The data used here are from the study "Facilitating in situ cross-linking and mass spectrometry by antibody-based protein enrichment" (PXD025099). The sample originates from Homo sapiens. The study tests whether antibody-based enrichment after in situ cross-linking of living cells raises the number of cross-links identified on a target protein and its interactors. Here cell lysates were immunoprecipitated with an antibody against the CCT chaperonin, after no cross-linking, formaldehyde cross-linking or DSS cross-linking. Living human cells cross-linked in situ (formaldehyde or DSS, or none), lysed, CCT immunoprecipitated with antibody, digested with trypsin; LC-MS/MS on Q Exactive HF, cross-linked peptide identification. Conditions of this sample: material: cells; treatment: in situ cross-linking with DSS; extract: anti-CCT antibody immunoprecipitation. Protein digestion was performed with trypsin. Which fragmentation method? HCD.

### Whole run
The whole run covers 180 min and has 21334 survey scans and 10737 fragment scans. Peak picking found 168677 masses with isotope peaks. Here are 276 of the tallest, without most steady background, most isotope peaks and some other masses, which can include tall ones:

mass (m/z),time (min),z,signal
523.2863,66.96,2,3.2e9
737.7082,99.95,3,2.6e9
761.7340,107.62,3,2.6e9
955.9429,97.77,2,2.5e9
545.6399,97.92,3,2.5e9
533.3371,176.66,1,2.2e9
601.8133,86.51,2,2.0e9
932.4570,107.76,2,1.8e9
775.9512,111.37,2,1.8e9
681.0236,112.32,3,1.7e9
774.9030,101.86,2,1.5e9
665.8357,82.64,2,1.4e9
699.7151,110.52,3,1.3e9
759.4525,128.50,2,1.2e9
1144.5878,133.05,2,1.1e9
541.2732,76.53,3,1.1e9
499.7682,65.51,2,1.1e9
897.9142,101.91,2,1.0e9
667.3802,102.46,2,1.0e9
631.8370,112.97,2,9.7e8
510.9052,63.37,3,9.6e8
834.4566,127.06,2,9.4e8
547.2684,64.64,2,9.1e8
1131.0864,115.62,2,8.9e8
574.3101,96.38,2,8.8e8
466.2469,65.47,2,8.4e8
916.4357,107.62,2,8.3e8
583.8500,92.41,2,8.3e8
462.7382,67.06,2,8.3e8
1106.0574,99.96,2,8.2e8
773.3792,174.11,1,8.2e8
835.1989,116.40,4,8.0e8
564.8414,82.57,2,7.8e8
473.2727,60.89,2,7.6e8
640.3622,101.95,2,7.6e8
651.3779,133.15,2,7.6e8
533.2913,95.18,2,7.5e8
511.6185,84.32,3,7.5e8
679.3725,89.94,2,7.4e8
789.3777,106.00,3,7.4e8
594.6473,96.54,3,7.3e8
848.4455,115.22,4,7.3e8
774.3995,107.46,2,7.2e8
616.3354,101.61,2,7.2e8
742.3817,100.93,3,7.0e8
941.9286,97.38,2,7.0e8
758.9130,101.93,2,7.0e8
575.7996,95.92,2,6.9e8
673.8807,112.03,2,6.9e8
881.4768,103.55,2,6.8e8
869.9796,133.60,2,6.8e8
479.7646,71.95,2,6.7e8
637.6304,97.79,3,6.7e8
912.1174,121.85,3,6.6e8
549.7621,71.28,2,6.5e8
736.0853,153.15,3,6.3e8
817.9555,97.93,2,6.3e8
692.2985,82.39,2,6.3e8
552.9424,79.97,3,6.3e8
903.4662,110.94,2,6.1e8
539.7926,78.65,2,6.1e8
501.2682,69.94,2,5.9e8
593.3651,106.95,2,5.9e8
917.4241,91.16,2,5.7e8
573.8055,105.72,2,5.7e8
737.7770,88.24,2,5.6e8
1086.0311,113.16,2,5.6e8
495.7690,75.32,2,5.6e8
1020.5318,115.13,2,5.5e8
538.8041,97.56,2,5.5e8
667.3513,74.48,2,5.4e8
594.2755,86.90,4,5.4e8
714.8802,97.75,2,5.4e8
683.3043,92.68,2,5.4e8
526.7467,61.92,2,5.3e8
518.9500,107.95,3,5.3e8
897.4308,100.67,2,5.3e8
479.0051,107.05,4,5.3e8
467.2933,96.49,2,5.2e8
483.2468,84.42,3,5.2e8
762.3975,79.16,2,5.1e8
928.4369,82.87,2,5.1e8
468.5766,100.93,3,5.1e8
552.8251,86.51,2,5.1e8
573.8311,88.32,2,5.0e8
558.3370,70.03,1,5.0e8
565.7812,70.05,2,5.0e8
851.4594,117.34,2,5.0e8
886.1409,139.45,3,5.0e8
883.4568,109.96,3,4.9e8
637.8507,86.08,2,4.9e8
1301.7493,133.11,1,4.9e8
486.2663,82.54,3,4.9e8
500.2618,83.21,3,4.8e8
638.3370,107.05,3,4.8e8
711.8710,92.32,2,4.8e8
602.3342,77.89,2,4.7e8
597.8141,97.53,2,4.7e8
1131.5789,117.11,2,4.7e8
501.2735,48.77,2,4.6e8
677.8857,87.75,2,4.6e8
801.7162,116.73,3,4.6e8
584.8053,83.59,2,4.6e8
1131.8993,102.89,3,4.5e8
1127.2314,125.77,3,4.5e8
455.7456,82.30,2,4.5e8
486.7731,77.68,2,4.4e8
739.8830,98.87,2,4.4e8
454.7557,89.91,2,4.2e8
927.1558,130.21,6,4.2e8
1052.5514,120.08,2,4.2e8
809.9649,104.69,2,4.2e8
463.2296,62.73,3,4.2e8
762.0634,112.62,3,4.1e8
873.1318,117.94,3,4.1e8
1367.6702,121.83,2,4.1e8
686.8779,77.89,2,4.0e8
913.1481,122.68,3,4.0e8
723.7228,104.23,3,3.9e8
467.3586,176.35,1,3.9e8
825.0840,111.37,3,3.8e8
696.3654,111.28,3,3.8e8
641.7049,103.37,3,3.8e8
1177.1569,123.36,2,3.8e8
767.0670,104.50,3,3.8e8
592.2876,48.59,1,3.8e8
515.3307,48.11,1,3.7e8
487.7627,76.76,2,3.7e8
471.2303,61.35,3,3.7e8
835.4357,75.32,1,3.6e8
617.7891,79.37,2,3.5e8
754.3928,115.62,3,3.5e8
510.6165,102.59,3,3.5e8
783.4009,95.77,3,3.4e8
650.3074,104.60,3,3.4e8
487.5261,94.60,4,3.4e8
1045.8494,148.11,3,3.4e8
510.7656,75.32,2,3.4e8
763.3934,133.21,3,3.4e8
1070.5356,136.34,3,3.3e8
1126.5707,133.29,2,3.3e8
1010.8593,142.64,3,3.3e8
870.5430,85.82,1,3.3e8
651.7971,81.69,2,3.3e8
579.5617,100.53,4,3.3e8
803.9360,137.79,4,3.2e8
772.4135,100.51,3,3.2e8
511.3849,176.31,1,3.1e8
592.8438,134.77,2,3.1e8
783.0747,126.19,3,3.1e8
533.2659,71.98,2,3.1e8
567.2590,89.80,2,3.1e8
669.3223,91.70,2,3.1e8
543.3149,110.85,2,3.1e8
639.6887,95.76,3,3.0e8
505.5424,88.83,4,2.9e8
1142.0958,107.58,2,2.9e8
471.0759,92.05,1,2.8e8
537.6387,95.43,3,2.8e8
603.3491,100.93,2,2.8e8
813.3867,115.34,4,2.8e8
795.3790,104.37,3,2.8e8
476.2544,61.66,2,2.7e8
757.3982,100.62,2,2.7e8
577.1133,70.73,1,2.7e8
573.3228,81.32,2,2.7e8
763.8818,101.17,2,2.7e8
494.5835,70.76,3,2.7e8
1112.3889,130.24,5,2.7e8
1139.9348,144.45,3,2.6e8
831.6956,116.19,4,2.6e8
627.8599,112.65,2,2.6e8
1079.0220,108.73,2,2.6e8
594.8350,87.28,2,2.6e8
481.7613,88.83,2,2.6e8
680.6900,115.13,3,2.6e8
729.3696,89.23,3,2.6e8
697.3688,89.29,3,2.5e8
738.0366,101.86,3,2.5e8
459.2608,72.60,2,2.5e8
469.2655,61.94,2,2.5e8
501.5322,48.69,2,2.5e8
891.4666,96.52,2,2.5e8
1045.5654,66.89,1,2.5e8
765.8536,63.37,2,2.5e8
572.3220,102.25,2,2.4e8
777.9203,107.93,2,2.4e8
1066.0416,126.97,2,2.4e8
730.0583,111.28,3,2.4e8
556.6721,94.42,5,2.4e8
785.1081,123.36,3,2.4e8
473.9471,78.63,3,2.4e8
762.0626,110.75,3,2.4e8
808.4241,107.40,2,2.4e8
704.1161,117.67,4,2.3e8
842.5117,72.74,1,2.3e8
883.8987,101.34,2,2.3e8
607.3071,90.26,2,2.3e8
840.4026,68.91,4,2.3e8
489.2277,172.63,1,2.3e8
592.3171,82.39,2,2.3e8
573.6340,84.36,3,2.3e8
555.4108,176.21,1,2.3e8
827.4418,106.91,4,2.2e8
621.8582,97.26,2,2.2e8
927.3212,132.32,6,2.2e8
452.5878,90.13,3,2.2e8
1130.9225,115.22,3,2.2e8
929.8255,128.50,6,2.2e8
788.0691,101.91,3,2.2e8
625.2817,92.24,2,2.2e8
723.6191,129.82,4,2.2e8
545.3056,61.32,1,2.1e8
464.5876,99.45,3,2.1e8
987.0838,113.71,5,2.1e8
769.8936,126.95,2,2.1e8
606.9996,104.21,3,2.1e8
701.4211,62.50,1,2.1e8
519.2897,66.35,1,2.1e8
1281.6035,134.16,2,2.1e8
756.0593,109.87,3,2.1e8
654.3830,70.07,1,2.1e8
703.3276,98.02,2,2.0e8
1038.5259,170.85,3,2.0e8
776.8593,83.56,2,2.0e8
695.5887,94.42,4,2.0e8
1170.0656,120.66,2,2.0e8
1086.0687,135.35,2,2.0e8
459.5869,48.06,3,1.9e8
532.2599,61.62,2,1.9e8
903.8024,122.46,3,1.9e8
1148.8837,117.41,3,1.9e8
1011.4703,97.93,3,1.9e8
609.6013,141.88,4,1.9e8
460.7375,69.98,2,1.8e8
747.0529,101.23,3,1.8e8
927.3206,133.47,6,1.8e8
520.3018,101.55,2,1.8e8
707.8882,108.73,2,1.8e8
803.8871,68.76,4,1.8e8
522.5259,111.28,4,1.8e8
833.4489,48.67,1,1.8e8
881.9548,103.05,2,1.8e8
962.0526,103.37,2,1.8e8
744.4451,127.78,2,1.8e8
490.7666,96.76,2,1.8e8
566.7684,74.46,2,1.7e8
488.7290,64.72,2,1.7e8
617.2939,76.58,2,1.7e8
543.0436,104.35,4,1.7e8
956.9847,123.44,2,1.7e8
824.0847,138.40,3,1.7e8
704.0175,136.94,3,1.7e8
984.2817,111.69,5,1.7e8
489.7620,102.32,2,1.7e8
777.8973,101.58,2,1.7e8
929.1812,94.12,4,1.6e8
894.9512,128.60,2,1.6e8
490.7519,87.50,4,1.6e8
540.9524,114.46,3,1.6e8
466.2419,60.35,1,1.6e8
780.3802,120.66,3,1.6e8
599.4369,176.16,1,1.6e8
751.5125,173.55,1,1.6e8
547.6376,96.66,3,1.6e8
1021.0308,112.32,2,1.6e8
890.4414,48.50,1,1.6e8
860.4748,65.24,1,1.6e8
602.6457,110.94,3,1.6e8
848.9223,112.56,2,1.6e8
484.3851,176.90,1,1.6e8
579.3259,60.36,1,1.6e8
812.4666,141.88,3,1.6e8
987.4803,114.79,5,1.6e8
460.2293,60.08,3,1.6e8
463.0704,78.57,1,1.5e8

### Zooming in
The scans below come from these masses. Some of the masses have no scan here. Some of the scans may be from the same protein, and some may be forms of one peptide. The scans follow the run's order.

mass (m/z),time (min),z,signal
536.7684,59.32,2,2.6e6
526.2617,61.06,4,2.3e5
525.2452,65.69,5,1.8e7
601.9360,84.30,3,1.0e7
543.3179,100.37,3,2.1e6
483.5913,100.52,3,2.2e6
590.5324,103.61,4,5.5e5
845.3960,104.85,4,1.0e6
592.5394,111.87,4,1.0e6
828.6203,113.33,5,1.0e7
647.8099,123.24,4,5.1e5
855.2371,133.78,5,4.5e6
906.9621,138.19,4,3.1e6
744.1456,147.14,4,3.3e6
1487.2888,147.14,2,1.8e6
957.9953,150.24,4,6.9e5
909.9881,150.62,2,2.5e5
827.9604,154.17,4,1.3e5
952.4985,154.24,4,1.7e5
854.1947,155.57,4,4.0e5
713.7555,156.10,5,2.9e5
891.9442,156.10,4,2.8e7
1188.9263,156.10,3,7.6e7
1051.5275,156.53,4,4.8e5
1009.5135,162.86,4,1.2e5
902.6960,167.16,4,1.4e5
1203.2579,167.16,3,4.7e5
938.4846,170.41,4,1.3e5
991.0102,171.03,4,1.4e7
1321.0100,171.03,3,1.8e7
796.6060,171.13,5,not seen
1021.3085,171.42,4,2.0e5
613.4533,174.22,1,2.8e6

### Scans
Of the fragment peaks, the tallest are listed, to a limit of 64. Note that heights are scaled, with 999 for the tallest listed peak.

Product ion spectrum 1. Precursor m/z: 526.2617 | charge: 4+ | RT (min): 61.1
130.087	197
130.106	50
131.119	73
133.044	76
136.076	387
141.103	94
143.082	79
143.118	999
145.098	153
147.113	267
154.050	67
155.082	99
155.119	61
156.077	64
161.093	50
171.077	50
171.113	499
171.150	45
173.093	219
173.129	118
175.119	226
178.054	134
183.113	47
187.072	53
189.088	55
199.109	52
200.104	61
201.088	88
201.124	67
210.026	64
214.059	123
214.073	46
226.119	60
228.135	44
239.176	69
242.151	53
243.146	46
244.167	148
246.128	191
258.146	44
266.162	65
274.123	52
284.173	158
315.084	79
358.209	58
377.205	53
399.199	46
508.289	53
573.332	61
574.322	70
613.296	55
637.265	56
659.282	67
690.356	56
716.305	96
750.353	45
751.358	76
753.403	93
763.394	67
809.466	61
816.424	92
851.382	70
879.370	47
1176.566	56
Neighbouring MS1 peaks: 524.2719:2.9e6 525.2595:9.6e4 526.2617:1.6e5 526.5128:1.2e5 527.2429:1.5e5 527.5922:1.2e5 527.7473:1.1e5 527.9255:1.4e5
Possible identities: {"AVVAEDNNIKENDYKDHK": "probable, 90%"}
Peak annotations:
mz,ion
130.087,y1-NH3
136.076,imm(Y)
143.118,a2
147.113,y1
171.113,b2
200.104,y3++
266.162,y2-H2O
284.173,y2
399.199,y3
690.356,y5
1176.566,y9

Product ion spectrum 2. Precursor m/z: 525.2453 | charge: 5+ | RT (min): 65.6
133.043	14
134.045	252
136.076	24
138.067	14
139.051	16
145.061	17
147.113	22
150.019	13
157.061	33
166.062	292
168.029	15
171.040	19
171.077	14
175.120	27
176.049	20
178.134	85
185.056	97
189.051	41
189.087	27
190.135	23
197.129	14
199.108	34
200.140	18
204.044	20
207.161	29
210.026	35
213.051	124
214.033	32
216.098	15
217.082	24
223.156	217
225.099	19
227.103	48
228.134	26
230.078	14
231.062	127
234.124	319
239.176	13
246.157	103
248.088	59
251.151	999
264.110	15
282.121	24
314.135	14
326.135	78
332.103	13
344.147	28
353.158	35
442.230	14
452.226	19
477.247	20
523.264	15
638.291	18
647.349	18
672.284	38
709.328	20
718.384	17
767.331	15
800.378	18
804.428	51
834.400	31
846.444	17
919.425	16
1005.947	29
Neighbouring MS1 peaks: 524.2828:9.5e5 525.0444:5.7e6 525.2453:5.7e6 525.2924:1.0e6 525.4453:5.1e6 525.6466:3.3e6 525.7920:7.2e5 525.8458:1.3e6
Possible identities: {"LHPESKDDKHGSYEDAVHSGALND via the M+1 peak": "possible, 60%", "something else": "possible, 40%"}
Peak annotations:
mz,ion
134.045,y1
136.076,imm(Y)
145.061,internal-GS
189.087,internal-ES-CO
199.108,internal-PE-CO
200.140,internal-LN-CO
216.098,internal-SGA
217.082,internal-ES
223.156,a2
225.099,internal-HS
227.103,internal-PE
228.134,internal-LN
230.078,y2-H2O
231.062,y2-NH3
248.088,y2
251.151,b2
264.110,internal-HGS-H2O
282.121,internal-HGS
314.135,internal-PES
344.147,y3-NH3
353.158,internal-HSGA
442.230,internal-PESK
477.247,b4
672.284,internal-PESKDD

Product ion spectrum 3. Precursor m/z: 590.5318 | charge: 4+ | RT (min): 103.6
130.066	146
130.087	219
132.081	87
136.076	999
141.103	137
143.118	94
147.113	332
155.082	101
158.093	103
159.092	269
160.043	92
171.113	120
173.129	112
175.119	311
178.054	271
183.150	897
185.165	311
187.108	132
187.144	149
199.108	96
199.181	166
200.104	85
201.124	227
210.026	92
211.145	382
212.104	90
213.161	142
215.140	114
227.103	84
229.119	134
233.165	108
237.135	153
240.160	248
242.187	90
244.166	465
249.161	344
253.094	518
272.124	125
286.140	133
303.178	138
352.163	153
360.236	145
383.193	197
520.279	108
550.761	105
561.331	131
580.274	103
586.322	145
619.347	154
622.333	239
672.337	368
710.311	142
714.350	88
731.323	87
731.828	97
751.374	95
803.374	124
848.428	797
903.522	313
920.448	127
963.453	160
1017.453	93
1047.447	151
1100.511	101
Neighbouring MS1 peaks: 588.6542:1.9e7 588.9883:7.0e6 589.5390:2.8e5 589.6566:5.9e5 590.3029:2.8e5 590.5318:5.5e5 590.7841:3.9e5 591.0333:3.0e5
Possible identities: {"KLWEDMEDLVHDPEFDRGK": "confident, 99%"}
Peak annotations:
mz,ion
130.087,y1-NH3
147.113,y1
159.092,y4+++
187.108,y2-NH3
242.187,b2
352.163,internal-VHD
360.236,y3
550.761,y9++
622.333,y5
672.337,b5
714.350,y12++
751.374,y6
803.374,b6
848.428,y7
963.453,y8
1047.447,b8
1100.511,y9

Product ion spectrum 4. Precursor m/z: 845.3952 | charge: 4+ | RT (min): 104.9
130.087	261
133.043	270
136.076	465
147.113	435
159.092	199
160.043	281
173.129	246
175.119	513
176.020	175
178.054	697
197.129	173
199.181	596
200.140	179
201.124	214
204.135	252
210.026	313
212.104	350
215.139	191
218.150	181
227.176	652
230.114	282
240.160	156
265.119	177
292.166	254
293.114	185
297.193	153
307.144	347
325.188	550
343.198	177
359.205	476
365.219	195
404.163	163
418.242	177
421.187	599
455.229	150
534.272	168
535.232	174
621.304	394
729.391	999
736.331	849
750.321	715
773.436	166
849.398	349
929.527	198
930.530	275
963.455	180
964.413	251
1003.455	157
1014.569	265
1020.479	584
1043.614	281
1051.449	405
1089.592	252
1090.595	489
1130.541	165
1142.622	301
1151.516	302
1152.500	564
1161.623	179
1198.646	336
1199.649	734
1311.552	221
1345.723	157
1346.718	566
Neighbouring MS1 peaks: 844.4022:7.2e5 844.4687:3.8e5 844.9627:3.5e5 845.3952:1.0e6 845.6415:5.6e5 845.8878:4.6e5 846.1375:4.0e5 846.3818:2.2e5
Possible identities: {"VNKTDTKPVQMMNMEATFC[+57.0215]MGNIDSINC[+57.0215]K via the M+1 peak": "possible, 55%", "VN[+0.9840]KTDTKPVQMMNMEATFC[+57.0215]MGNIDSINC[+57.0215]K": "unlikely, 25%", "VNKTDTKPVQMMN[+0.9840]MEATFC[+57.0215]MGNIDSINC[+57.0215]K": "unlikely, 5%"}
Either deamidation, or the instrument picked a heavier isotope.
Peak annotations for the leading candidate:
mz,ion
130.087,y1-NH3
133.043,imm(C(cam))
147.113,y1
307.144,y2
325.188,b3-NH3
404.163,y3-NH3
421.187,y3
534.272,y4
621.304,y5
736.331,y6
963.455,y8
1003.455,y9-NH3
1020.479,y9
1151.516,y10
1311.552,y11

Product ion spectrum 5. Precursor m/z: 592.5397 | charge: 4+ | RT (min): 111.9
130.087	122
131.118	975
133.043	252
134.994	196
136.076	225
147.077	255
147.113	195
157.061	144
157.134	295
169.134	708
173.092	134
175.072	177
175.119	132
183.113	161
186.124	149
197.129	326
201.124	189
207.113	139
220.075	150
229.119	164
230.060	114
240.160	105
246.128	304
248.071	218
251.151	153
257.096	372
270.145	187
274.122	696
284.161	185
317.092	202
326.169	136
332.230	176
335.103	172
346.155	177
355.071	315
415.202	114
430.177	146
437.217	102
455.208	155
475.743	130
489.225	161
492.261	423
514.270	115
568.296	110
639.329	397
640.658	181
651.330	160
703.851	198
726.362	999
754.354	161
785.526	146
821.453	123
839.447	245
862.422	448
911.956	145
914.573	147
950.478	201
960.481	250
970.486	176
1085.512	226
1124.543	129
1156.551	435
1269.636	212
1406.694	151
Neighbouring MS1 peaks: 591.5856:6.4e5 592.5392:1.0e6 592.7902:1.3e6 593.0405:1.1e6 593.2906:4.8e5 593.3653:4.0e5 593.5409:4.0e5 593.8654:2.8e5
Possible identities: {"LC[+57.0215]SSPVSMVHLADMLSFC[+57.0215]GKK": "confident, 99%"}
Peak annotations:
mz,ion
130.087,y1-NH3
133.043,imm(C(cam))
147.077,internal-SS-CO
147.113,y1
157.061,internal-SS-H2O
169.134,internal-PV-CO
175.072,internal-SS
183.113,internal-LS-H2O
186.124,internal-GK
197.129,internal-PV
201.124,internal-LS
220.075,internal-C[+57.0215]S-CO
230.060,internal-C[+57.0215]S-H2O
246.128,a2
248.071,internal-C[+57.0215]S
251.151,internal-HL
274.122,b2
284.161,internal-SPV
317.092,internal-C[+57.0215]SS-H2O
332.230,y3
335.103,internal-C[+57.0215]SS
346.155,internal-C[+57.0215]GK
415.202,internal-PVSM
430.177,b4-H2O
437.217,internal-HLAD
455.208,internal-SMVH
492.261,y4
514.270,internal-PVSMV
639.329,y5
640.658,y17+++
651.330,internal-PVSMVH
703.851,y12++
726.362,y6
839.447,y7
862.422,y15++
911.956,y16++
960.481,y17++
970.486,y8
1085.512,y9
1156.551,y10
1269.636,y11
1406.694,y12

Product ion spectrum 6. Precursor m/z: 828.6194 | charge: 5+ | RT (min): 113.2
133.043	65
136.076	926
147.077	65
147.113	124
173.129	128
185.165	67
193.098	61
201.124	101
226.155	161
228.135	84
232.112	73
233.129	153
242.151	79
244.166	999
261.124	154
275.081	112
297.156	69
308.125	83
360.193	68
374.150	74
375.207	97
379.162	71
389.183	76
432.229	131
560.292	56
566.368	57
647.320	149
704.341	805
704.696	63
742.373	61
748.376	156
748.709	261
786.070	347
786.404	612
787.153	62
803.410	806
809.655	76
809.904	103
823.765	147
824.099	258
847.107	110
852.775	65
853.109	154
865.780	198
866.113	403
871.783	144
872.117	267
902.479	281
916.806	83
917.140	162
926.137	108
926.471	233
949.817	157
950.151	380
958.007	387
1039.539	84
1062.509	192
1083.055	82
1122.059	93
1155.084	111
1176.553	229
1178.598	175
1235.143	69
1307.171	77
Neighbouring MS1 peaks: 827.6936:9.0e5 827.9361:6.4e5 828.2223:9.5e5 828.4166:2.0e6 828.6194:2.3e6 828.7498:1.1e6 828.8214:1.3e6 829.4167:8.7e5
Possible identities: {"YPVNSVNILKAHGRSQMESMLISGYALNC[+57.0215]VVGSQGMPK via the M+3 peak": "confident, 98%"}
Peak annotations:
mz,ion
133.043,imm(C(cam))
136.076,imm(Y)
147.113,y1
173.129,internal-IS-CO
201.124,internal-IS
226.155,y2-H2O
228.135,internal-NI
233.129,a2
244.166,y2
261.124,b2
275.081,internal-NC[+57.0215]
308.125,internal-SGY
360.193,b3
374.150,internal-NC[+57.0215]V
375.207,y3
379.162,internal-SGYA
432.229,y4
560.292,y5
647.320,y6
704.341,y7
704.696,b19+++
748.376,b20+++
748.709,b20+++ isotope
786.070,b21+++
786.404,b21+++ isotope
803.410,y8
823.765,b22+++
824.099,b22+++ isotope
852.775,b23+++
853.109,b23+++ isotope
871.783,b24+++
872.117,b24+++ isotope
902.479,y9
926.137,b25+++
926.471,b25+++ isotope
949.817,b26+++
950.151,b26+++ isotope
1062.509,y10
1122.059,b20++
1176.553,y11
1178.598,b21++
1235.143,b22++
1307.171,b24++

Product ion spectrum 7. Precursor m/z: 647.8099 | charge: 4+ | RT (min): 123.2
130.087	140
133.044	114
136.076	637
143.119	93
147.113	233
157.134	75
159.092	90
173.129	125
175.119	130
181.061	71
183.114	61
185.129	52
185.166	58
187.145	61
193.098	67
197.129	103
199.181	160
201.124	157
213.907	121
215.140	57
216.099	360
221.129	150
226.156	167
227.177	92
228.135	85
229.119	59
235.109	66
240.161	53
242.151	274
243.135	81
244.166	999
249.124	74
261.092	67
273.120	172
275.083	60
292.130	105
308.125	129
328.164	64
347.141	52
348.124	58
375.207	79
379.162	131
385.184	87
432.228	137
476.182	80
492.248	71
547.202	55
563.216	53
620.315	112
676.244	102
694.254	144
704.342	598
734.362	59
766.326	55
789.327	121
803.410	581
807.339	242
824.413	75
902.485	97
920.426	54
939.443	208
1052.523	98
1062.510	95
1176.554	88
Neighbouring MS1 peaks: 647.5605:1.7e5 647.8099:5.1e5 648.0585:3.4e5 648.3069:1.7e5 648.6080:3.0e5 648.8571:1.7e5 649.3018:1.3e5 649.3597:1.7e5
Possible identities: {"SQMESMLISGYALNC[+57.0215]VVGSQGMPK via the M+1 peak": "confident, 99%"}
Peak annotations:
mz,ion
130.087,y1-NH3
133.044,imm(C(cam))
136.076,imm(Y)
147.113,y1
157.134,internal-AL-CO
173.129,internal-IS-CO
183.114,internal-IS-H2O
185.129,internal-AL
199.181,internal-LI-CO
201.124,internal-IS
216.099,b2
226.156,y2-H2O
227.177,internal-LI
228.135,internal-LN
235.109,internal-YA
244.166,y2
261.092,internal-ME
273.120,internal-GSQ
275.083,internal-NC[+57.0215]
292.130,internal-GYA
308.125,internal-SGY
347.141,b3
348.124,internal-MES
375.207,y3
379.162,internal-SGYA
432.228,y4
476.182,b4
563.216,b5
676.244,b6-H2O
694.254,b6
704.342,y7
789.327,b7-H2O
803.410,y8
807.339,b7
902.485,y9
920.426,b8
1062.510,y10
1176.554,y11

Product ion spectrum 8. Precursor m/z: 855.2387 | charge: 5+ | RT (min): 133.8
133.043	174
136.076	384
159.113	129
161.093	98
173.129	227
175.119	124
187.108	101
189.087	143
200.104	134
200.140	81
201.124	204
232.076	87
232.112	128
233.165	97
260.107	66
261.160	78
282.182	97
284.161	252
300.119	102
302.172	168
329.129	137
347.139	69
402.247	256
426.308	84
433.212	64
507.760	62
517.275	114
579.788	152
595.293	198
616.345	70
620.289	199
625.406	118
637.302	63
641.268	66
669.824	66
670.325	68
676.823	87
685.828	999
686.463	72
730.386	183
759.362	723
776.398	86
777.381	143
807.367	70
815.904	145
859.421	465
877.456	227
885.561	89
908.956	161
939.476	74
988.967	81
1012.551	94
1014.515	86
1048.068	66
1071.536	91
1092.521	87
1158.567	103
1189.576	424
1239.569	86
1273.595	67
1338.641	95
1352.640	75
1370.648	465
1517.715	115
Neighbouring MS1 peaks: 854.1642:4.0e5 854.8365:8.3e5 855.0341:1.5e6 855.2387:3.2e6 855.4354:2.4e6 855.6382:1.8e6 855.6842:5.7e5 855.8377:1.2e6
Possible identities: {"TSIMSKQYGNEVFLAKLIAQAC[+57.0215]VSIFPDSGHFNVDNIR via the M+2 peak": "confident, 98%"}
Peak annotations:
mz,ion
133.043,imm(C(cam))
136.076,imm(Y)
159.113,internal-VS-CO
161.093,a2
173.129,internal-SI-CO
175.119,y1
187.108,internal-VS
189.087,b2
200.104,internal-AQ
200.140,internal-AK
201.124,internal-SI
232.076,internal-AC[+57.0215]
232.112,internal-C[+57.0215]V-CO
233.165,internal-FL-CO
260.107,internal-C[+57.0215]V
261.160,internal-FL
284.161,b3-H2O
300.119,internal-PDS
302.172,b3
329.129,internal-C[+57.0215]VS-H2O
347.139,internal-C[+57.0215]VS
402.247,y3
426.308,internal-LAKL
433.212,b4
507.760,y8++
517.275,y4
579.788,y10++
616.345,y5
620.289,b11++
637.302,y11++
641.268,internal-PDSGHF
669.824,b12++
670.325,b12++ isotope
676.823,y12-H2O++
685.828,y12++
730.386,y6
759.362,y13++
776.398,b7
815.904,y14++
859.421,y15++
877.456,y7
908.956,y16++
988.967,y17++
1012.551,b18++
1014.515,y8
1048.068,b19++
1071.536,y9
1092.521,b10-H2O
1158.567,y10
1239.569,b11
1273.595,y11
1338.641,b12
1352.640,y12-H2O
1370.648,y12
1517.715,y13

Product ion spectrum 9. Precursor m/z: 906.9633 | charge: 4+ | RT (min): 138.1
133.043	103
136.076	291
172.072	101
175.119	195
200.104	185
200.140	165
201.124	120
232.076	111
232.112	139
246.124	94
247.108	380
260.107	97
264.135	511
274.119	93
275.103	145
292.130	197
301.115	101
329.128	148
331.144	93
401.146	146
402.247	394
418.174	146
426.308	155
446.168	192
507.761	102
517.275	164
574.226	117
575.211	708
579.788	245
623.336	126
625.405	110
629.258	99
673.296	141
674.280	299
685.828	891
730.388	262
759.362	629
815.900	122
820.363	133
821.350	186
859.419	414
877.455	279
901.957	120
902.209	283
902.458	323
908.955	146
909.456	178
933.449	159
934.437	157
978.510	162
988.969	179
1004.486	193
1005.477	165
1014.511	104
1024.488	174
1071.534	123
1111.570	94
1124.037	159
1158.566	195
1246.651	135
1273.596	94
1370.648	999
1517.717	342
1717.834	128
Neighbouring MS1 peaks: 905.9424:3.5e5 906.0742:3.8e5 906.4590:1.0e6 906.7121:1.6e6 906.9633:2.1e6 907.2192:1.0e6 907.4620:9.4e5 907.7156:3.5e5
Possible identities: {"QYGNEVFLAKLIAQAC[+57.0215]VSIFPDSGHFNVDNIR via the M+2 peak": "confident, 99%"}
Peak annotations:
mz,ion
133.043,imm(C(cam))
136.076,imm(Y)
172.072,internal-GN
175.119,y1
200.104,internal-AQ
200.140,internal-AK
201.124,internal-SI
232.076,internal-AC[+57.0215]
232.112,internal-C[+57.0215]V-CO
260.107,internal-C[+57.0215]V
264.135,a2
274.119,b2-H2O
275.103,b2-NH3
292.130,b2
301.115,internal-GNE
331.144,b3-H2O
402.247,y3
418.174,internal-AC[+57.0215]VS
426.308,internal-LAKL
446.168,b4-NH3
507.761,y8++
517.275,y4
574.226,b5-H2O
575.211,b5-NH3
579.788,y10++
623.336,b11-H2O++
673.296,b6-H2O
674.280,b6-NH3
685.828,y12++
730.388,y6
759.362,y13++
815.900,y14++
820.363,b7-H2O
821.350,b7-NH3
859.419,y15++
877.455,y7
901.957,prec-H2O++++
902.209,prec-NH3++++
902.458,prec-NH3++++ isotope
908.955,y16++
909.456,y16++ isotope
933.449,b8-H2O
934.437,b8-NH3
988.969,y17++
1004.486,b9-H2O
1005.477,b9-NH3
1014.511,y8
1024.488,y18++
1071.534,y9
1124.037,y20++
1158.566,y10
1246.651,b11-NH3
1273.596,y11
1370.648,y12
1517.717,y13
1717.834,y15

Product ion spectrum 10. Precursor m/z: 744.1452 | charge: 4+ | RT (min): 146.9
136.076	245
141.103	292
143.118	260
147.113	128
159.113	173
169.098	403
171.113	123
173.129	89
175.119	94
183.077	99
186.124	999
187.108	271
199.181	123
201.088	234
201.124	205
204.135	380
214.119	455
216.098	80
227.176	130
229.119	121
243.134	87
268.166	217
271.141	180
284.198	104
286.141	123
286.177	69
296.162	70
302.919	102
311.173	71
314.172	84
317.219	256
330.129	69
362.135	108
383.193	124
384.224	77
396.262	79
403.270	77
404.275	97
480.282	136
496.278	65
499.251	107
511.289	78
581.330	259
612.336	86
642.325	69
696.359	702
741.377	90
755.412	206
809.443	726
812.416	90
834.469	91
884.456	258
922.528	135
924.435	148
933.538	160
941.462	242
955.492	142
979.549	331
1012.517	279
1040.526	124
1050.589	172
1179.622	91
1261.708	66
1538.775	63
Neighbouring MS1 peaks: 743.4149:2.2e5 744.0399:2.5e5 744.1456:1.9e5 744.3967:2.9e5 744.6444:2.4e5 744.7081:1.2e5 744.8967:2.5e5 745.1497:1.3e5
Possible identities: {"NVGLDIEAEVPAVKDMLEAGILDTYLGK": "confident, 99%"}
Peak annotations:
mz,ion
136.076,imm(Y)
141.103,internal-PA-CO
143.118,internal-GL-CO
147.113,y1
159.113,y3++
169.098,internal-PA
171.113,internal-GL
183.077,internal-EA-H2O
186.124,a2
187.108,y2-NH3
199.181,internal-IL-CO
201.088,internal-EA
201.124,internal-LD-CO
204.135,y2
214.119,b2
227.176,internal-IL
229.119,internal-LD
243.134,internal-IE
268.166,internal-VPA
271.141,b3
284.198,internal-GIL
286.141,internal-GLD
296.162,internal-IEA-H2O
314.172,internal-IEA
317.219,y3
330.129,internal-EAE
384.224,b4
396.262,internal-PAVK
480.282,y4
499.251,b5
511.289,internal-PAVKD
581.330,y5
612.336,b6
642.325,internal-PAVKDM
696.359,y6
741.377,b7
809.443,y7
812.416,b8
922.528,y8
924.435,b9-NH3
941.462,b9
979.549,y9
1040.526,b10
1050.589,y10
1179.622,y11
1538.775,y14

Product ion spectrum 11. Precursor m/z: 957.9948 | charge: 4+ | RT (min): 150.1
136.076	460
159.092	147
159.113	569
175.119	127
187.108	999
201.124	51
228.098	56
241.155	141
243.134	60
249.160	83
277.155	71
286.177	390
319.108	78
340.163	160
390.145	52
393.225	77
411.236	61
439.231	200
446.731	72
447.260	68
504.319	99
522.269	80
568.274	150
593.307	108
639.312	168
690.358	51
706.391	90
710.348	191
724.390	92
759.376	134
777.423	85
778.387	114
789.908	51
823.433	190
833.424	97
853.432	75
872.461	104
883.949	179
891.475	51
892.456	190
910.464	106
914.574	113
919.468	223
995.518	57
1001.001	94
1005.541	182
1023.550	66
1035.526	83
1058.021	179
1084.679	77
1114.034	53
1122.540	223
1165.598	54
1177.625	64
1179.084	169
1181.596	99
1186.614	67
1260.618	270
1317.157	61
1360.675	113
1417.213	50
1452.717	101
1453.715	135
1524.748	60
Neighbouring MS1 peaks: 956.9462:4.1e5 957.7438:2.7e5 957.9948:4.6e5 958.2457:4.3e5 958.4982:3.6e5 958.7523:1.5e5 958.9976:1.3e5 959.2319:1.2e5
Possible identities: {"SVVPGGGAVEAALSIYLENYATSMGSREQLAIAEFAR via the M+1 peak": "confident, 99%"}
Peak annotations:
mz,ion
136.076,imm(Y)
159.113,a2
175.119,y1
187.108,b2
201.124,internal-LS
243.134,internal-LE
249.160,internal-IY-CO
277.155,internal-IY
286.177,b3
340.163,internal-PGGGA
393.225,y3
439.231,internal-PGGGAV
522.269,y4
593.307,y5
706.391,y6
777.423,y7
789.908,y14++
833.424,y15++
883.949,y16++
910.464,y17-H2O++
919.468,y17++
995.518,b12
1001.001,y18++
1035.526,y28+++
1058.021,y19++
1114.034,y20-NH3++
1122.540,y20++
1177.625,b14-H2O
1179.084,y21++
1181.596,y34+++
1260.618,y22++
1317.157,y23++
1360.675,y24++
1417.213,y25++

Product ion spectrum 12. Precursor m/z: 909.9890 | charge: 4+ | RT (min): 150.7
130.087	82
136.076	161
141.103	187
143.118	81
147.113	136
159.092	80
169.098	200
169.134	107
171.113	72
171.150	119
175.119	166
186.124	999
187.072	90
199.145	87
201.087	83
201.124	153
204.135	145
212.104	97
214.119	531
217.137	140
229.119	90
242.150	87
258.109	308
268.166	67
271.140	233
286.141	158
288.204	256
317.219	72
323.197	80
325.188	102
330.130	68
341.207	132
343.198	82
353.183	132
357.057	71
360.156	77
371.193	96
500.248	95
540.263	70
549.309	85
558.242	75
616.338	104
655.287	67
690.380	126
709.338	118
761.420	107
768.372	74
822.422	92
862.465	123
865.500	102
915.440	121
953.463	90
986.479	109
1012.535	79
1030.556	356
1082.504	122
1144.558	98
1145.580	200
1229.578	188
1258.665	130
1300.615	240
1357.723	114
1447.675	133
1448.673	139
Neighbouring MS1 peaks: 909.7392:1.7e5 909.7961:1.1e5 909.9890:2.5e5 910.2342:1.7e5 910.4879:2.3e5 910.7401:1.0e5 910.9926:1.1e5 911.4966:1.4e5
Possible identities: {"NVGLDIEAEVPAVKDMLEAGILDTYLGKYWAIK via the M+2 peak": "possible, 60%", "something else": "possible, 40%"}
Peak annotations:
mz,ion
130.087,y1-NH3
136.076,imm(Y)
147.113,y1
159.092,imm(W)
186.124,a2
214.119,b2
242.150,internal-AGI
258.109,internal-EAG
268.166,internal-VPA
271.140,b3
286.141,internal-GLD
330.130,internal-EAE
343.198,internal-VKD
371.193,internal-LEAG
865.500,y7
1357.723,y11

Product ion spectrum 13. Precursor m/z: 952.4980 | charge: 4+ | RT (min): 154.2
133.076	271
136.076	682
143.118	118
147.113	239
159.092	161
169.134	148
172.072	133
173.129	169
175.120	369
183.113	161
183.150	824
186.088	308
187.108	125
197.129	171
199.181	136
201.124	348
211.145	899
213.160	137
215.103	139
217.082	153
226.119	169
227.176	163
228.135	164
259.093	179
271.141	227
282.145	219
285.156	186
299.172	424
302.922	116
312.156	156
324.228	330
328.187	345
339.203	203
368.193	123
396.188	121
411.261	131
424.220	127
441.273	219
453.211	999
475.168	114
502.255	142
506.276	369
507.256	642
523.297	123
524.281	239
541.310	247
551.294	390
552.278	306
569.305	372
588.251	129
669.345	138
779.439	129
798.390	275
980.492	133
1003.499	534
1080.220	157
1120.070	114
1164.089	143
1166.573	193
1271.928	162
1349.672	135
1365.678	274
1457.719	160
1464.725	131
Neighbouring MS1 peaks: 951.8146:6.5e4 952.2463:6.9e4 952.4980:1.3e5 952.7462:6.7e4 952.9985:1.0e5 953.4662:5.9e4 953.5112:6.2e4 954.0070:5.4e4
Possible identities: {"QGLNGVPILSEEELSLLDEFYKLVDPERDMSLR via the M+2 peak": "probable, 90%"}
Peak annotations:
mz,ion
136.076,imm(Y)
175.120,y1
186.088,b2
271.141,internal-NGV
282.145,b3-NH3
285.156,internal-GLN
299.172,b3
312.156,internal-VDP
324.228,internal-PIL
328.187,internal-LVD
368.193,internal-NGVP
396.188,b4-NH3
411.261,internal-PILS
453.211,b5-NH3
475.168,internal-SEEE
502.255,y8++
506.276,y4
541.310,a6
551.294,b6-H2O
552.278,b6-NH3
569.305,b6
669.345,internal-PILSEE
779.439,b8
1003.499,y8
1120.070,y18++
1349.672,b13-NH3

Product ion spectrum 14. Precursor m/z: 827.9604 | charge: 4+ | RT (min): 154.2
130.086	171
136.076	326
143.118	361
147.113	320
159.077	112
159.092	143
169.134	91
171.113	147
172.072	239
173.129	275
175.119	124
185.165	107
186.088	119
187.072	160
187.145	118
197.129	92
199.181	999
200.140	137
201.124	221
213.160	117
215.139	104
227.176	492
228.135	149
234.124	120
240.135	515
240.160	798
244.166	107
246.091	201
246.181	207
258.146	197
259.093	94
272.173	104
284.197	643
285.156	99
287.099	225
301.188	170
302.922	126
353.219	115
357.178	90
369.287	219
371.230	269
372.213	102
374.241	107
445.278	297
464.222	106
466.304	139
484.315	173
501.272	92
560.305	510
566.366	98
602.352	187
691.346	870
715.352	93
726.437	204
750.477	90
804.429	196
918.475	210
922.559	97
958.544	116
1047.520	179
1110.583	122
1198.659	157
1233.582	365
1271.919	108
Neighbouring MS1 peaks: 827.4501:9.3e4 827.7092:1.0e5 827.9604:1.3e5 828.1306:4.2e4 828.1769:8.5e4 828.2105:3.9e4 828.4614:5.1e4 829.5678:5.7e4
Possible identities: {"IIGINGDFFANMVVDAVLAIKYTDIRGQPR via the M+2 peak": "unlikely, 35%", "IIGIN[+0.9840]GDFFANMVVDAVLAIKYTDIRGQPR via the M+1 peak": "unlikely, 15%", "something else": "possible, 50%"}
Either deamidation, or the instrument picked a heavier isotope.
Peak annotations for the leading candidate:
mz,ion
136.076,imm(Y)
175.119,y1
199.181,a2
227.176,b2
272.173,y2
284.197,b3
285.156,internal-GIN
287.099,internal-NGD
726.437,y6

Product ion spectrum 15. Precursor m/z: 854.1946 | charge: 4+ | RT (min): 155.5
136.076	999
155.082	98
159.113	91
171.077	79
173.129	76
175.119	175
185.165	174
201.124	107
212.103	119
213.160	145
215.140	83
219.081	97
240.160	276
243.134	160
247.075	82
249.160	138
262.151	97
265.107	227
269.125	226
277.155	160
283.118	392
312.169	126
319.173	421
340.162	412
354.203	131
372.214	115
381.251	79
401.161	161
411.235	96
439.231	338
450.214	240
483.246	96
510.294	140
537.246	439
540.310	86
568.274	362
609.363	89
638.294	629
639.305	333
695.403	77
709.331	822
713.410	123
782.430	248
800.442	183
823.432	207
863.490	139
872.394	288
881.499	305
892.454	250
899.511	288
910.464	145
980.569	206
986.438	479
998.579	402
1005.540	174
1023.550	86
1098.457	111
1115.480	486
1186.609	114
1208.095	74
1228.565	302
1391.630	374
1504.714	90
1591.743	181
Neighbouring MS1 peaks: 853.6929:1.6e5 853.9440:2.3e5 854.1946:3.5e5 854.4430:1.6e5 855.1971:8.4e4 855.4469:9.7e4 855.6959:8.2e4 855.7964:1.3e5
Possible identities: {"RVLESKSVVPGGGAVEAALSIYLENYATSMGSR via the M+2 peak": "probable, 90%"}
Peak annotations:
mz,ion
136.076,imm(Y)
155.082,internal-PG
173.129,internal-LS-CO
175.119,y1
185.165,internal-VL-CO
201.124,internal-LS
212.103,internal-PGG
213.160,internal-VL
215.140,internal-LE-CO
219.081,internal-SM
243.134,internal-LE
249.160,internal-IY-CO
262.151,y2
269.125,y5++
277.155,internal-IY
319.173,y3
340.162,internal-PGGGA
439.231,internal-PGGGAV
450.214,y4
537.246,y5
638.294,y6
709.331,y7
872.394,y8
986.438,y9
1098.457,y10-NH3
1115.480,y10
1228.565,y11
1391.630,y12
1504.714,y13
1591.743,y14

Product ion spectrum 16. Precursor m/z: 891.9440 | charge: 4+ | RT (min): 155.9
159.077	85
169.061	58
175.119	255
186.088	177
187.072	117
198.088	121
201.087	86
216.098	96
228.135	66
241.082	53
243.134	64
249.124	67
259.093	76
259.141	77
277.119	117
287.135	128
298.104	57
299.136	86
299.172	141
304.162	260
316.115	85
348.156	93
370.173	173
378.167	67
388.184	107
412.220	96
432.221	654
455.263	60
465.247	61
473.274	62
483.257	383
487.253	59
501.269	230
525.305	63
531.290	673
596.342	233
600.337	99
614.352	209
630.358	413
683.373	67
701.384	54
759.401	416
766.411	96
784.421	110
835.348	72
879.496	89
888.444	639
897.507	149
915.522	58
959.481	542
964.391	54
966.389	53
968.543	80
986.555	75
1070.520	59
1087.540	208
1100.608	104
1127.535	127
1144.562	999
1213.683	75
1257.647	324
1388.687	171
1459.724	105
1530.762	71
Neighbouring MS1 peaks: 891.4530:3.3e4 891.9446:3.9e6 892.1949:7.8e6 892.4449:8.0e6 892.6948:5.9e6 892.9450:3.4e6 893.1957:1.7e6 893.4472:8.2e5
Possible identities: {"ASGATILSTLANLEGEETFEAAMLGQAEEVVQER": "confident, 99%"}
Peak annotations:
mz,ion
159.077,b2
169.061,internal-EG-H2O
175.119,y1
186.088,internal-AN
187.072,internal-EG
198.088,b3-H2O
201.087,internal-EA
216.098,b3
228.135,internal-NL
241.082,internal-EE-H2O
243.134,internal-LE
249.124,internal-TF
259.093,internal-EE
259.141,a4
277.119,internal-FE
287.135,b4
298.104,internal-EGE-H2O
299.172,internal-LAN
304.162,y2
316.115,internal-EGE
348.156,internal-FEA
370.173,b5-H2O
378.167,internal-ETF
388.184,b5
432.221,y3
473.274,a6
483.257,b6-H2O
501.269,b6
531.290,y4
596.342,b7-H2O
614.352,b7
630.358,y5
683.373,b8-H2O
701.384,b8
759.401,y6
784.421,b9-H2O
888.444,y7
897.507,b10-H2O
915.522,b10
959.481,y8
968.543,b11-H2O
986.555,b11
1070.520,y9-NH3
1087.540,y9
1127.535,y10-NH3
1144.562,y10
1213.683,b13
1257.647,y11
1388.687,y12
1459.724,y13
1530.762,y14

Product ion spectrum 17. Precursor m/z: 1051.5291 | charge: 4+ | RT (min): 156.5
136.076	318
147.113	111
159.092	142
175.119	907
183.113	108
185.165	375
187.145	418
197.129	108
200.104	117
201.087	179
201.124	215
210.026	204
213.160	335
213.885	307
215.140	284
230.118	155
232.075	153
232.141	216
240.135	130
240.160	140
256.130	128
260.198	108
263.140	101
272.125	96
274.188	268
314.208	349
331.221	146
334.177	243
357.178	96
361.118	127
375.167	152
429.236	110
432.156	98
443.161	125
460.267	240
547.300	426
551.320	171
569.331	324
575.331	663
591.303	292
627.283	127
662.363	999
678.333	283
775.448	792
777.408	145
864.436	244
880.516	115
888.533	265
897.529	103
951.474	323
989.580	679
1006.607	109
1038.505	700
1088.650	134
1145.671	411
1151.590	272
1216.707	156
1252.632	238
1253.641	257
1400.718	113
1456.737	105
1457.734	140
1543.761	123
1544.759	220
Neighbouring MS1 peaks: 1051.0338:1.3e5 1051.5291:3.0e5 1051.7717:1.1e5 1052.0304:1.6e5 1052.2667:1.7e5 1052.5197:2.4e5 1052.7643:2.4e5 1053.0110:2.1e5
Possible identities: {"ELEEQHGIHC[+57.0215]NMTLLFSFAQAVAC[+57.0215]AEAGVTLISPFVGR": "probable, 90%"}
Peak annotations:
mz,ion
175.119,y1
215.140,a2
232.141,y2
272.125,internal-AEA
314.208,internal-VTL
357.178,internal-EAGV
361.118,internal-C[+57.0215]AE
432.156,internal-AC[+57.0215]AE
460.267,y4-H2O
575.331,y5
662.363,y6
775.448,y7
888.533,y8
989.580,y9
1088.650,y10
1145.671,y11
1216.707,y12

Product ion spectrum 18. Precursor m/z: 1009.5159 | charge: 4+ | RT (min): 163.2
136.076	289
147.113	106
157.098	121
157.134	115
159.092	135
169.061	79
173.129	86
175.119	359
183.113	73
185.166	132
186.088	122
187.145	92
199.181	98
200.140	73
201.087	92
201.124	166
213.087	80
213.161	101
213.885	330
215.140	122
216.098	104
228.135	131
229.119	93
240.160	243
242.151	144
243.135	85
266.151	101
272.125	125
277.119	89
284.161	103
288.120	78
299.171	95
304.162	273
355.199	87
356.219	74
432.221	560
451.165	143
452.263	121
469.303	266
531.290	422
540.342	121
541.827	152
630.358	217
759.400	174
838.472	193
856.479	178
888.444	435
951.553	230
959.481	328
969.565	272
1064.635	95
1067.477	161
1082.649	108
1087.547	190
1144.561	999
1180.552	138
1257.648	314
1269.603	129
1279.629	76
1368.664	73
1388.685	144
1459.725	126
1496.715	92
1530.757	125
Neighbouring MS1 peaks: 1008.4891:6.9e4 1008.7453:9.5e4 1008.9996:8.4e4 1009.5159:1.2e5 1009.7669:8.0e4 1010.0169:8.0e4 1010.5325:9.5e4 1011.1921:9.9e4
Possible identities: {"RIAKASGATILSTLAN[+0.9840]LEGEETFEAAMLGQAEEVVQER via the M+1 peak": "likely, 75%", "RIAKASGATILSTLANLEGEETFEAAMLGQAEEVVQER via the M+2 peak": "unlikely, 15%"}
Either deamidation, or the instrument picked a heavier isotope.
Peak annotations for the leading candidate:
mz,ion
173.129,internal-LS-CO
175.119,y1
183.113,internal-LS-H2O
186.088,internal-GQ
187.145,internal-TI-CO
200.140,internal-AK
201.087,internal-EA
201.124,internal-LS
215.140,internal-TI
216.098,internal-ASG
228.135,internal-VQ
229.119,internal-N[+0.9840]L
243.135,internal-LE
266.151,y4++
272.125,internal-EAA
277.119,internal-FE
299.171,internal-LGQ
304.162,y2
432.221,y3
531.290,y4
630.358,y5
759.400,y6
888.444,y7
959.481,y8
1087.547,y9
1144.561,y10
1257.648,y11
1388.685,y12
1459.725,y13
1530.757,y14

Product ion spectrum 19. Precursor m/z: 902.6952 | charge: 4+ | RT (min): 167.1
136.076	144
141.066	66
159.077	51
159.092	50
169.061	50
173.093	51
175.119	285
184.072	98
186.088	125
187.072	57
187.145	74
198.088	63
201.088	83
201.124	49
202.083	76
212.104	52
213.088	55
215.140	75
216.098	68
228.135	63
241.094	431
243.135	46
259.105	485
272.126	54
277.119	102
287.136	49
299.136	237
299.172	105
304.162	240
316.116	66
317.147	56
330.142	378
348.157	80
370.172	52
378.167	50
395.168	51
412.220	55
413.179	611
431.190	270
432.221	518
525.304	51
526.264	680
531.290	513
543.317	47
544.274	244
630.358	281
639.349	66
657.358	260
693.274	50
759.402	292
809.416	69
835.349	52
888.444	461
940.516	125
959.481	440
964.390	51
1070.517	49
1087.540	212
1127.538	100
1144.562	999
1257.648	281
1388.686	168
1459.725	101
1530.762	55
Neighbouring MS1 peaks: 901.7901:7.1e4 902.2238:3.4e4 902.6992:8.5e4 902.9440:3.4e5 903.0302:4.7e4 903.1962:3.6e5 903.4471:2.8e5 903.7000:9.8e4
Compared with scan 16, the neutral mass is about 43.00 Da heavier. The peaks in common include scan 16's y7, y8, y9, y10, y11, y12, y13 and y14. Shifted by that mass: scan 16's b2 to 202.083, b3 to 259.105, b4 to 330.142, b5 to 431.190, b6 to 544.274.
Possible identities: {"[+43.0058]-ASGATILSTLANLEGEETFEAAMLGQAEEVVQER": "probable, 90%"}
Peak annotations:
mz,ion
159.077,internal-EG-CO
169.061,internal-EG-H2O
173.093,internal-AT
175.119,y1
184.072,b2-H2O
186.088,internal-AN
187.072,internal-EG
187.145,internal-TI-CO
198.088,internal-SGA-H2O
201.088,internal-EA
201.124,internal-LS
202.083,b2
215.140,internal-TI
216.098,internal-SGA
228.135,internal-NL
241.094,b3-H2O
243.135,internal-LE
259.105,b3
272.126,internal-EAA
277.119,internal-FE
287.136,y2-NH3
299.172,internal-LAN
304.162,y2
316.116,internal-EGE
317.147,internal-SGAT
330.142,b4
348.157,internal-FEA
378.167,internal-ETF
413.179,b5-H2O
431.190,b5
432.221,y3
526.264,b6-H2O
531.290,y4
544.274,b6
630.358,y5
639.349,b7-H2O
657.358,b7
759.402,y6
888.444,y7
940.516,b10-H2O
959.481,y8
1070.517,y9-NH3
1087.540,y9
1127.538,y10-NH3
1144.562,y10
1257.648,y11
1388.686,y12
1459.725,y13
1530.762,y14

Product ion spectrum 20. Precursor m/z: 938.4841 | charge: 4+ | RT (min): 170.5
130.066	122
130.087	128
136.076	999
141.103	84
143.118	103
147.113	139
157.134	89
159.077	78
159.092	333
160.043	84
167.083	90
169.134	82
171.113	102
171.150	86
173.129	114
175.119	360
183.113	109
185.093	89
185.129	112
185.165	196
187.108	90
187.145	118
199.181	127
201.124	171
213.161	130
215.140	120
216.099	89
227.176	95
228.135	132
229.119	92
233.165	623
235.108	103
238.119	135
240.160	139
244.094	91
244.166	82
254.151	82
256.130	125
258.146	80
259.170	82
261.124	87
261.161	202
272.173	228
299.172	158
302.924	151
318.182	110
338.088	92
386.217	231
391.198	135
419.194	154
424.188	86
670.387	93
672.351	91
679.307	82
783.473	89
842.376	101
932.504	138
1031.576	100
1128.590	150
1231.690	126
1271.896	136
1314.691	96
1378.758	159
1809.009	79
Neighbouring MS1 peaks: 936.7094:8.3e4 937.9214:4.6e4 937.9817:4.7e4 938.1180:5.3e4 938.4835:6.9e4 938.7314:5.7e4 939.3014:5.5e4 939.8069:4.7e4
Possible identities: {"FIPSAYPYYASAFSMMLGLFIFSIVFLHMKEK via the M+2 peak": "probable, 90%"}
Peak annotations:
mz,ion
130.087,y1-NH3
136.076,imm(Y)
147.113,y1
233.165,a2
238.119,internal-PSA-H2O
256.130,internal-PSA
258.146,y2-H2O
261.161,b2
318.182,internal-GLF
419.194,internal-PSAY
424.188,internal-YPY
672.351,y5
679.307,internal-PSAYPY
932.504,y7
1031.576,y8
1231.690,y10
1378.758,y11
1809.009,y15

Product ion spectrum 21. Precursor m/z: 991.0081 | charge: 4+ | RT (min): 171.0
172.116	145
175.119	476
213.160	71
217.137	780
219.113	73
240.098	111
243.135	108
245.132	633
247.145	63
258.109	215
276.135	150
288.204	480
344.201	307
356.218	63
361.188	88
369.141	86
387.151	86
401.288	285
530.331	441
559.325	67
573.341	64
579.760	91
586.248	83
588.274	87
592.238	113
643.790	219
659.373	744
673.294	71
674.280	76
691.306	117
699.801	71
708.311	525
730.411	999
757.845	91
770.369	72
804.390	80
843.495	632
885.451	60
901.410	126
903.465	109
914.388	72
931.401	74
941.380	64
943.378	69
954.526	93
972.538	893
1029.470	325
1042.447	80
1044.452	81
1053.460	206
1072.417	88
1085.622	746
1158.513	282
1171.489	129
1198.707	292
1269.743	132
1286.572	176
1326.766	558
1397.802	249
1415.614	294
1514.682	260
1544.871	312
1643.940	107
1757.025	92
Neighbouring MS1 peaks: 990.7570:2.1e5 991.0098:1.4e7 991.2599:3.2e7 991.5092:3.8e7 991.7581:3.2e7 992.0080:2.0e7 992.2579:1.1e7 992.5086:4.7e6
Possible identities: {"MIVMASHMQEQEVGDGTNFVLVFAGALLELAEELLR": "confident, 99%"}
Peak annotations:
mz,ion
175.119,y1
213.160,internal-IV
217.137,a2
219.113,internal-FA
240.098,internal-QE-H2O
243.135,internal-LE
245.132,b2
247.145,internal-FV
258.109,internal-QE
276.135,internal-FAG
288.204,y2
344.201,b3
356.218,internal-LLE
361.188,internal-NFV
369.141,internal-EQE-H2O
387.151,internal-EQE
401.288,y3
530.331,y4
579.760,b10++
643.790,b11++
659.373,y5
699.801,b12-NH3++
708.311,b12++
730.411,y6
757.845,b13++
770.369,b7
843.495,y7
901.410,b8
914.388,b17-NH3++
954.526,y8-H2O
972.538,y8
1029.470,b9
1044.452,b19-H2O++
1053.460,b19++
1085.622,y9
1158.513,b10
1198.707,y10
1269.743,y11
1286.572,b11
1326.766,y12
1397.802,y13
1415.614,b12
1514.682,b13
1544.871,y14
1643.940,y15
1757.025,y16

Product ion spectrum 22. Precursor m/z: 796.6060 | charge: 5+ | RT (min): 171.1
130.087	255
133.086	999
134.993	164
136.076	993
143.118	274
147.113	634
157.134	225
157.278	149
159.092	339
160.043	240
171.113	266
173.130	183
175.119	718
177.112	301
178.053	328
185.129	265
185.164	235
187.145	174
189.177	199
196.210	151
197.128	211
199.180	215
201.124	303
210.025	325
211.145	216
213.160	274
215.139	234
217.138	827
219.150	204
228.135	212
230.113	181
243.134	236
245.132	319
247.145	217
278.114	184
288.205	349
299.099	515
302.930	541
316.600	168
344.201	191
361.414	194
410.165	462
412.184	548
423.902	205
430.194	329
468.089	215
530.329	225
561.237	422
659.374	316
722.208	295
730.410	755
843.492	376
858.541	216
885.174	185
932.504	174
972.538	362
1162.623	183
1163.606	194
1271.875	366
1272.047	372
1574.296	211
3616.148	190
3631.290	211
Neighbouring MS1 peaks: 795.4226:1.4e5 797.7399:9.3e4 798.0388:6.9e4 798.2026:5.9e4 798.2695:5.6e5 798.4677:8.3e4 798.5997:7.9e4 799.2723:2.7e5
Possible identities: {"MIVMASHM[+15.9949]QEQEVGDGTNFVLVFAGALLELAEELLR via the M+2 peak": "possible, 55%", "MIVM[+15.9949]ASHMQEQEVGDGTNFVLVFAGALLELAEELLR via the M+2 peak": "unlikely, 30%", "something else": "unlikely, 15%"}
Too few site-determining ions to place the modification firmly.
Peak annotations for the leading candidate:
mz,ion
175.119,y1
217.138,a2
245.132,b2
288.205,y2
344.201,b3
530.329,y4
659.374,y5
730.410,y6
843.492,y7
972.538,y8

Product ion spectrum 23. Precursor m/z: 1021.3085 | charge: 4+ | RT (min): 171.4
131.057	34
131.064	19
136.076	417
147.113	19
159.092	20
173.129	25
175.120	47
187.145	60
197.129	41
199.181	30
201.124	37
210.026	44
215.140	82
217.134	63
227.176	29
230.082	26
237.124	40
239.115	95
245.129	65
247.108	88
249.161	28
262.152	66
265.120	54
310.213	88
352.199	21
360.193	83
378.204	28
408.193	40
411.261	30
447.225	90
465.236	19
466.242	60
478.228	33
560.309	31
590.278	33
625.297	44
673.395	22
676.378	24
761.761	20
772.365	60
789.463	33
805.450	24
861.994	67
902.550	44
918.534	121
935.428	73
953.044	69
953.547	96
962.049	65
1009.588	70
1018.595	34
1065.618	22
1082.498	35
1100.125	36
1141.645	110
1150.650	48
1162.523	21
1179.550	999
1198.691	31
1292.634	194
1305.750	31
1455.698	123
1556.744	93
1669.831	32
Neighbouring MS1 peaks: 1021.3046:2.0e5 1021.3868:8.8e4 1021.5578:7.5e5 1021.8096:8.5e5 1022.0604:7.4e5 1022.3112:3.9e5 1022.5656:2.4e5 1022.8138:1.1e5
Possible identities: {"HTINPILLYFIHFLISLYTILTYIPFYFFSESR": "confident, 99%"}
Peak annotations:
mz,ion
136.076,imm(Y)
173.129,internal-IS-CO
175.120,y1
187.145,internal-TI-CO
197.129,internal-TI-H2O
199.181,internal-IL-CO
201.124,internal-IS
215.140,internal-TI
217.134,internal-PF-CO
227.176,internal-IL
237.124,internal-YT-CO
239.115,b2
245.129,internal-PF
247.108,internal-YT-H2O
262.152,y2
265.120,internal-YT
352.199,b3
360.193,internal-LYT-H2O
378.204,internal-LYT
408.193,internal-PFY
465.236,internal-SLYT
466.242,b4
478.228,y4
590.278,y9++
625.297,y5
676.378,b6
772.365,y6
789.463,b7
805.450,b13++
861.994,b14++
902.550,b8
918.534,b15++
935.428,y7
953.044,b16-H2O++
953.547,b16-H2O++ isotope
962.049,b16++
1009.588,b17-H2O++
1018.595,b17++
1065.618,b9
1082.498,y8
1100.125,b18++
1141.645,b19-H2O++
1150.650,b19++
1162.523,y9-NH3
1179.550,y9
1292.634,y10
1305.750,b22-NH3++
1455.698,y11
1556.744,y12
1669.831,y13

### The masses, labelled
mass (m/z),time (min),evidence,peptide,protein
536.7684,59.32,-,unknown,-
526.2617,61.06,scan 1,AVVAEDNNIKENDYKDHK,ZNF451
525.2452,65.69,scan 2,LHPESKDDKHGSYEDAVHSGALND via the M+1 peak (uncertain),"TCP1, if the peptide is right"
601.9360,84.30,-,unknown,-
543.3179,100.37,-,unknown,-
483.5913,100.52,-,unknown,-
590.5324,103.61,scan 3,KLWEDMEDLVHDPEFDRGK,ZNF451
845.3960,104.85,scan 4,VNKTDTKPVQMMNMEATFC[+57.0215]MGNIDSINC[+57.0215]K via the M+1 peak (uncertain),SERPINB5
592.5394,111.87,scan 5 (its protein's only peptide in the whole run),LC[+57.0215]SSPVSMVHLADMLSFC[+57.0215]GKK,MSTO1 (rests on one peptide)
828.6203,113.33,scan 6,YPVNSVNILKAHGRSQMESMLISGYALNC[+57.0215]VVGSQGMPK via the M+3 peak,TCP1
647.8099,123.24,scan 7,SQMESMLISGYALNC[+57.0215]VVGSQGMPK via the M+1 peak,TCP1
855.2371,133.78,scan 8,TSIMSKQYGNEVFLAKLIAQAC[+57.0215]VSIFPDSGHFNVDNIR via the M+2 peak,CCT8
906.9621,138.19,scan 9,QYGNEVFLAKLIAQAC[+57.0215]VSIFPDSGHFNVDNIR via the M+2 peak,CCT8
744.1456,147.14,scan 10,NVGLDIEAEVPAVKDMLEAGILDTYLGK,CCT8
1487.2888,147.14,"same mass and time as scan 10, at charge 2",NVGLDIEAEVPAVKDMLEAGILDTYLGK,CCT8
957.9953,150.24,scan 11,SVVPGGGAVEAALSIYLENYATSMGSREQLAIAEFAR via the M+1 peak,TCP1
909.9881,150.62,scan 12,NVGLDIEAEVPAVKDMLEAGILDTYLGKYWAIK via the M+2 peak (uncertain),"CCT8, if the peptide is right"
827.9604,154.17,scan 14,IIGINGDFFANMVVDAVLAIKYTDIRGQPR via the M+2 peak (only a guess),"TCP1, if the peptide is right"
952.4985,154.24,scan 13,QGLNGVPILSEEELSLLDEFYKLVDPERDMSLR via the M+2 peak,CAPRIN1
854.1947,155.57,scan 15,RVLESKSVVPGGGAVEAALSIYLENYATSMGSR via the M+2 peak,TCP1
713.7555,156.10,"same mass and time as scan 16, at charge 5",ASGATILSTLANLEGEETFEAAMLGQAEEVVQER,TCP1
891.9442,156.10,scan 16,ASGATILSTLANLEGEETFEAAMLGQAEEVVQER,TCP1
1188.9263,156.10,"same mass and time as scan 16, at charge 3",ASGATILSTLANLEGEETFEAAMLGQAEEVVQER,TCP1
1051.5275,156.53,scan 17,ELEEQHGIHC[+57.0215]NMTLLFSFAQAVAC[+57.0215]AEAGVTLISPFVGR,TALDO1
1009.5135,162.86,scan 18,RIAKASGATILSTLAN[+0.9840]LEGEETFEAAMLGQAEEVVQER via the M+1 peak (uncertain),TCP1
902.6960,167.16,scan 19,[+43.0058]-ASGATILSTLANLEGEETFEAAMLGQAEEVVQER,TCP1
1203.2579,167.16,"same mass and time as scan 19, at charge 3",[+43.0058]-ASGATILSTLANLEGEETFEAAMLGQAEEVVQER,TCP1
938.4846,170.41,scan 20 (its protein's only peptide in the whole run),FIPSAYPYYASAFSMMLGLFIFSIVFLHMKEK via the M+2 peak,DDOST (rests on one peptide)
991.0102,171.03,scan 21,MIVMASHMQEQEVGDGTNFVLVFAGALLELAEELLR,CCT8
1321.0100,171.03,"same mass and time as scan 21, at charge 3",MIVMASHMQEQEVGDGTNFVLVFAGALLELAEELLR,CCT8
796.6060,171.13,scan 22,MIVMASHM[+15.9949]QEQEVGDGTNFVLVFAGALLELAEELLR via the M+2 peak (site uncertain),CCT8
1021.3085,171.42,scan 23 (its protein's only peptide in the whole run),HTINPILLYFIHFLISLYTILTYIPFYFFSESR,ACSL3 (rests on one peptide)
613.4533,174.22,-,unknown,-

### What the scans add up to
- Scans 1 and 3: 2 peptides of Isoform 3 of E3 SUMO-protein ligase ZNF451 (ZNF451, Q9Y4E5-4). These scans cover residues 401-419 and 491-508 of its 559 residues.
- Scans 6, 7, 11, 15, 16, 18 and 19: 6 peptides of T-complex protein 1 subunit alpha (TCP1, P17987). These scans cover residues 190-227, 318-355 and 401-443 of its 556 residues. Scans 2 and 14 may belong here too.
- Scans 8, 9, 10, 21 and 22: 4 peptides of T-complex protein 1 subunit theta (CCT8, P50990). These scans cover residues 85-120, 166-203 and 477-504 of its 548 residues. Scan 12 may belong here too.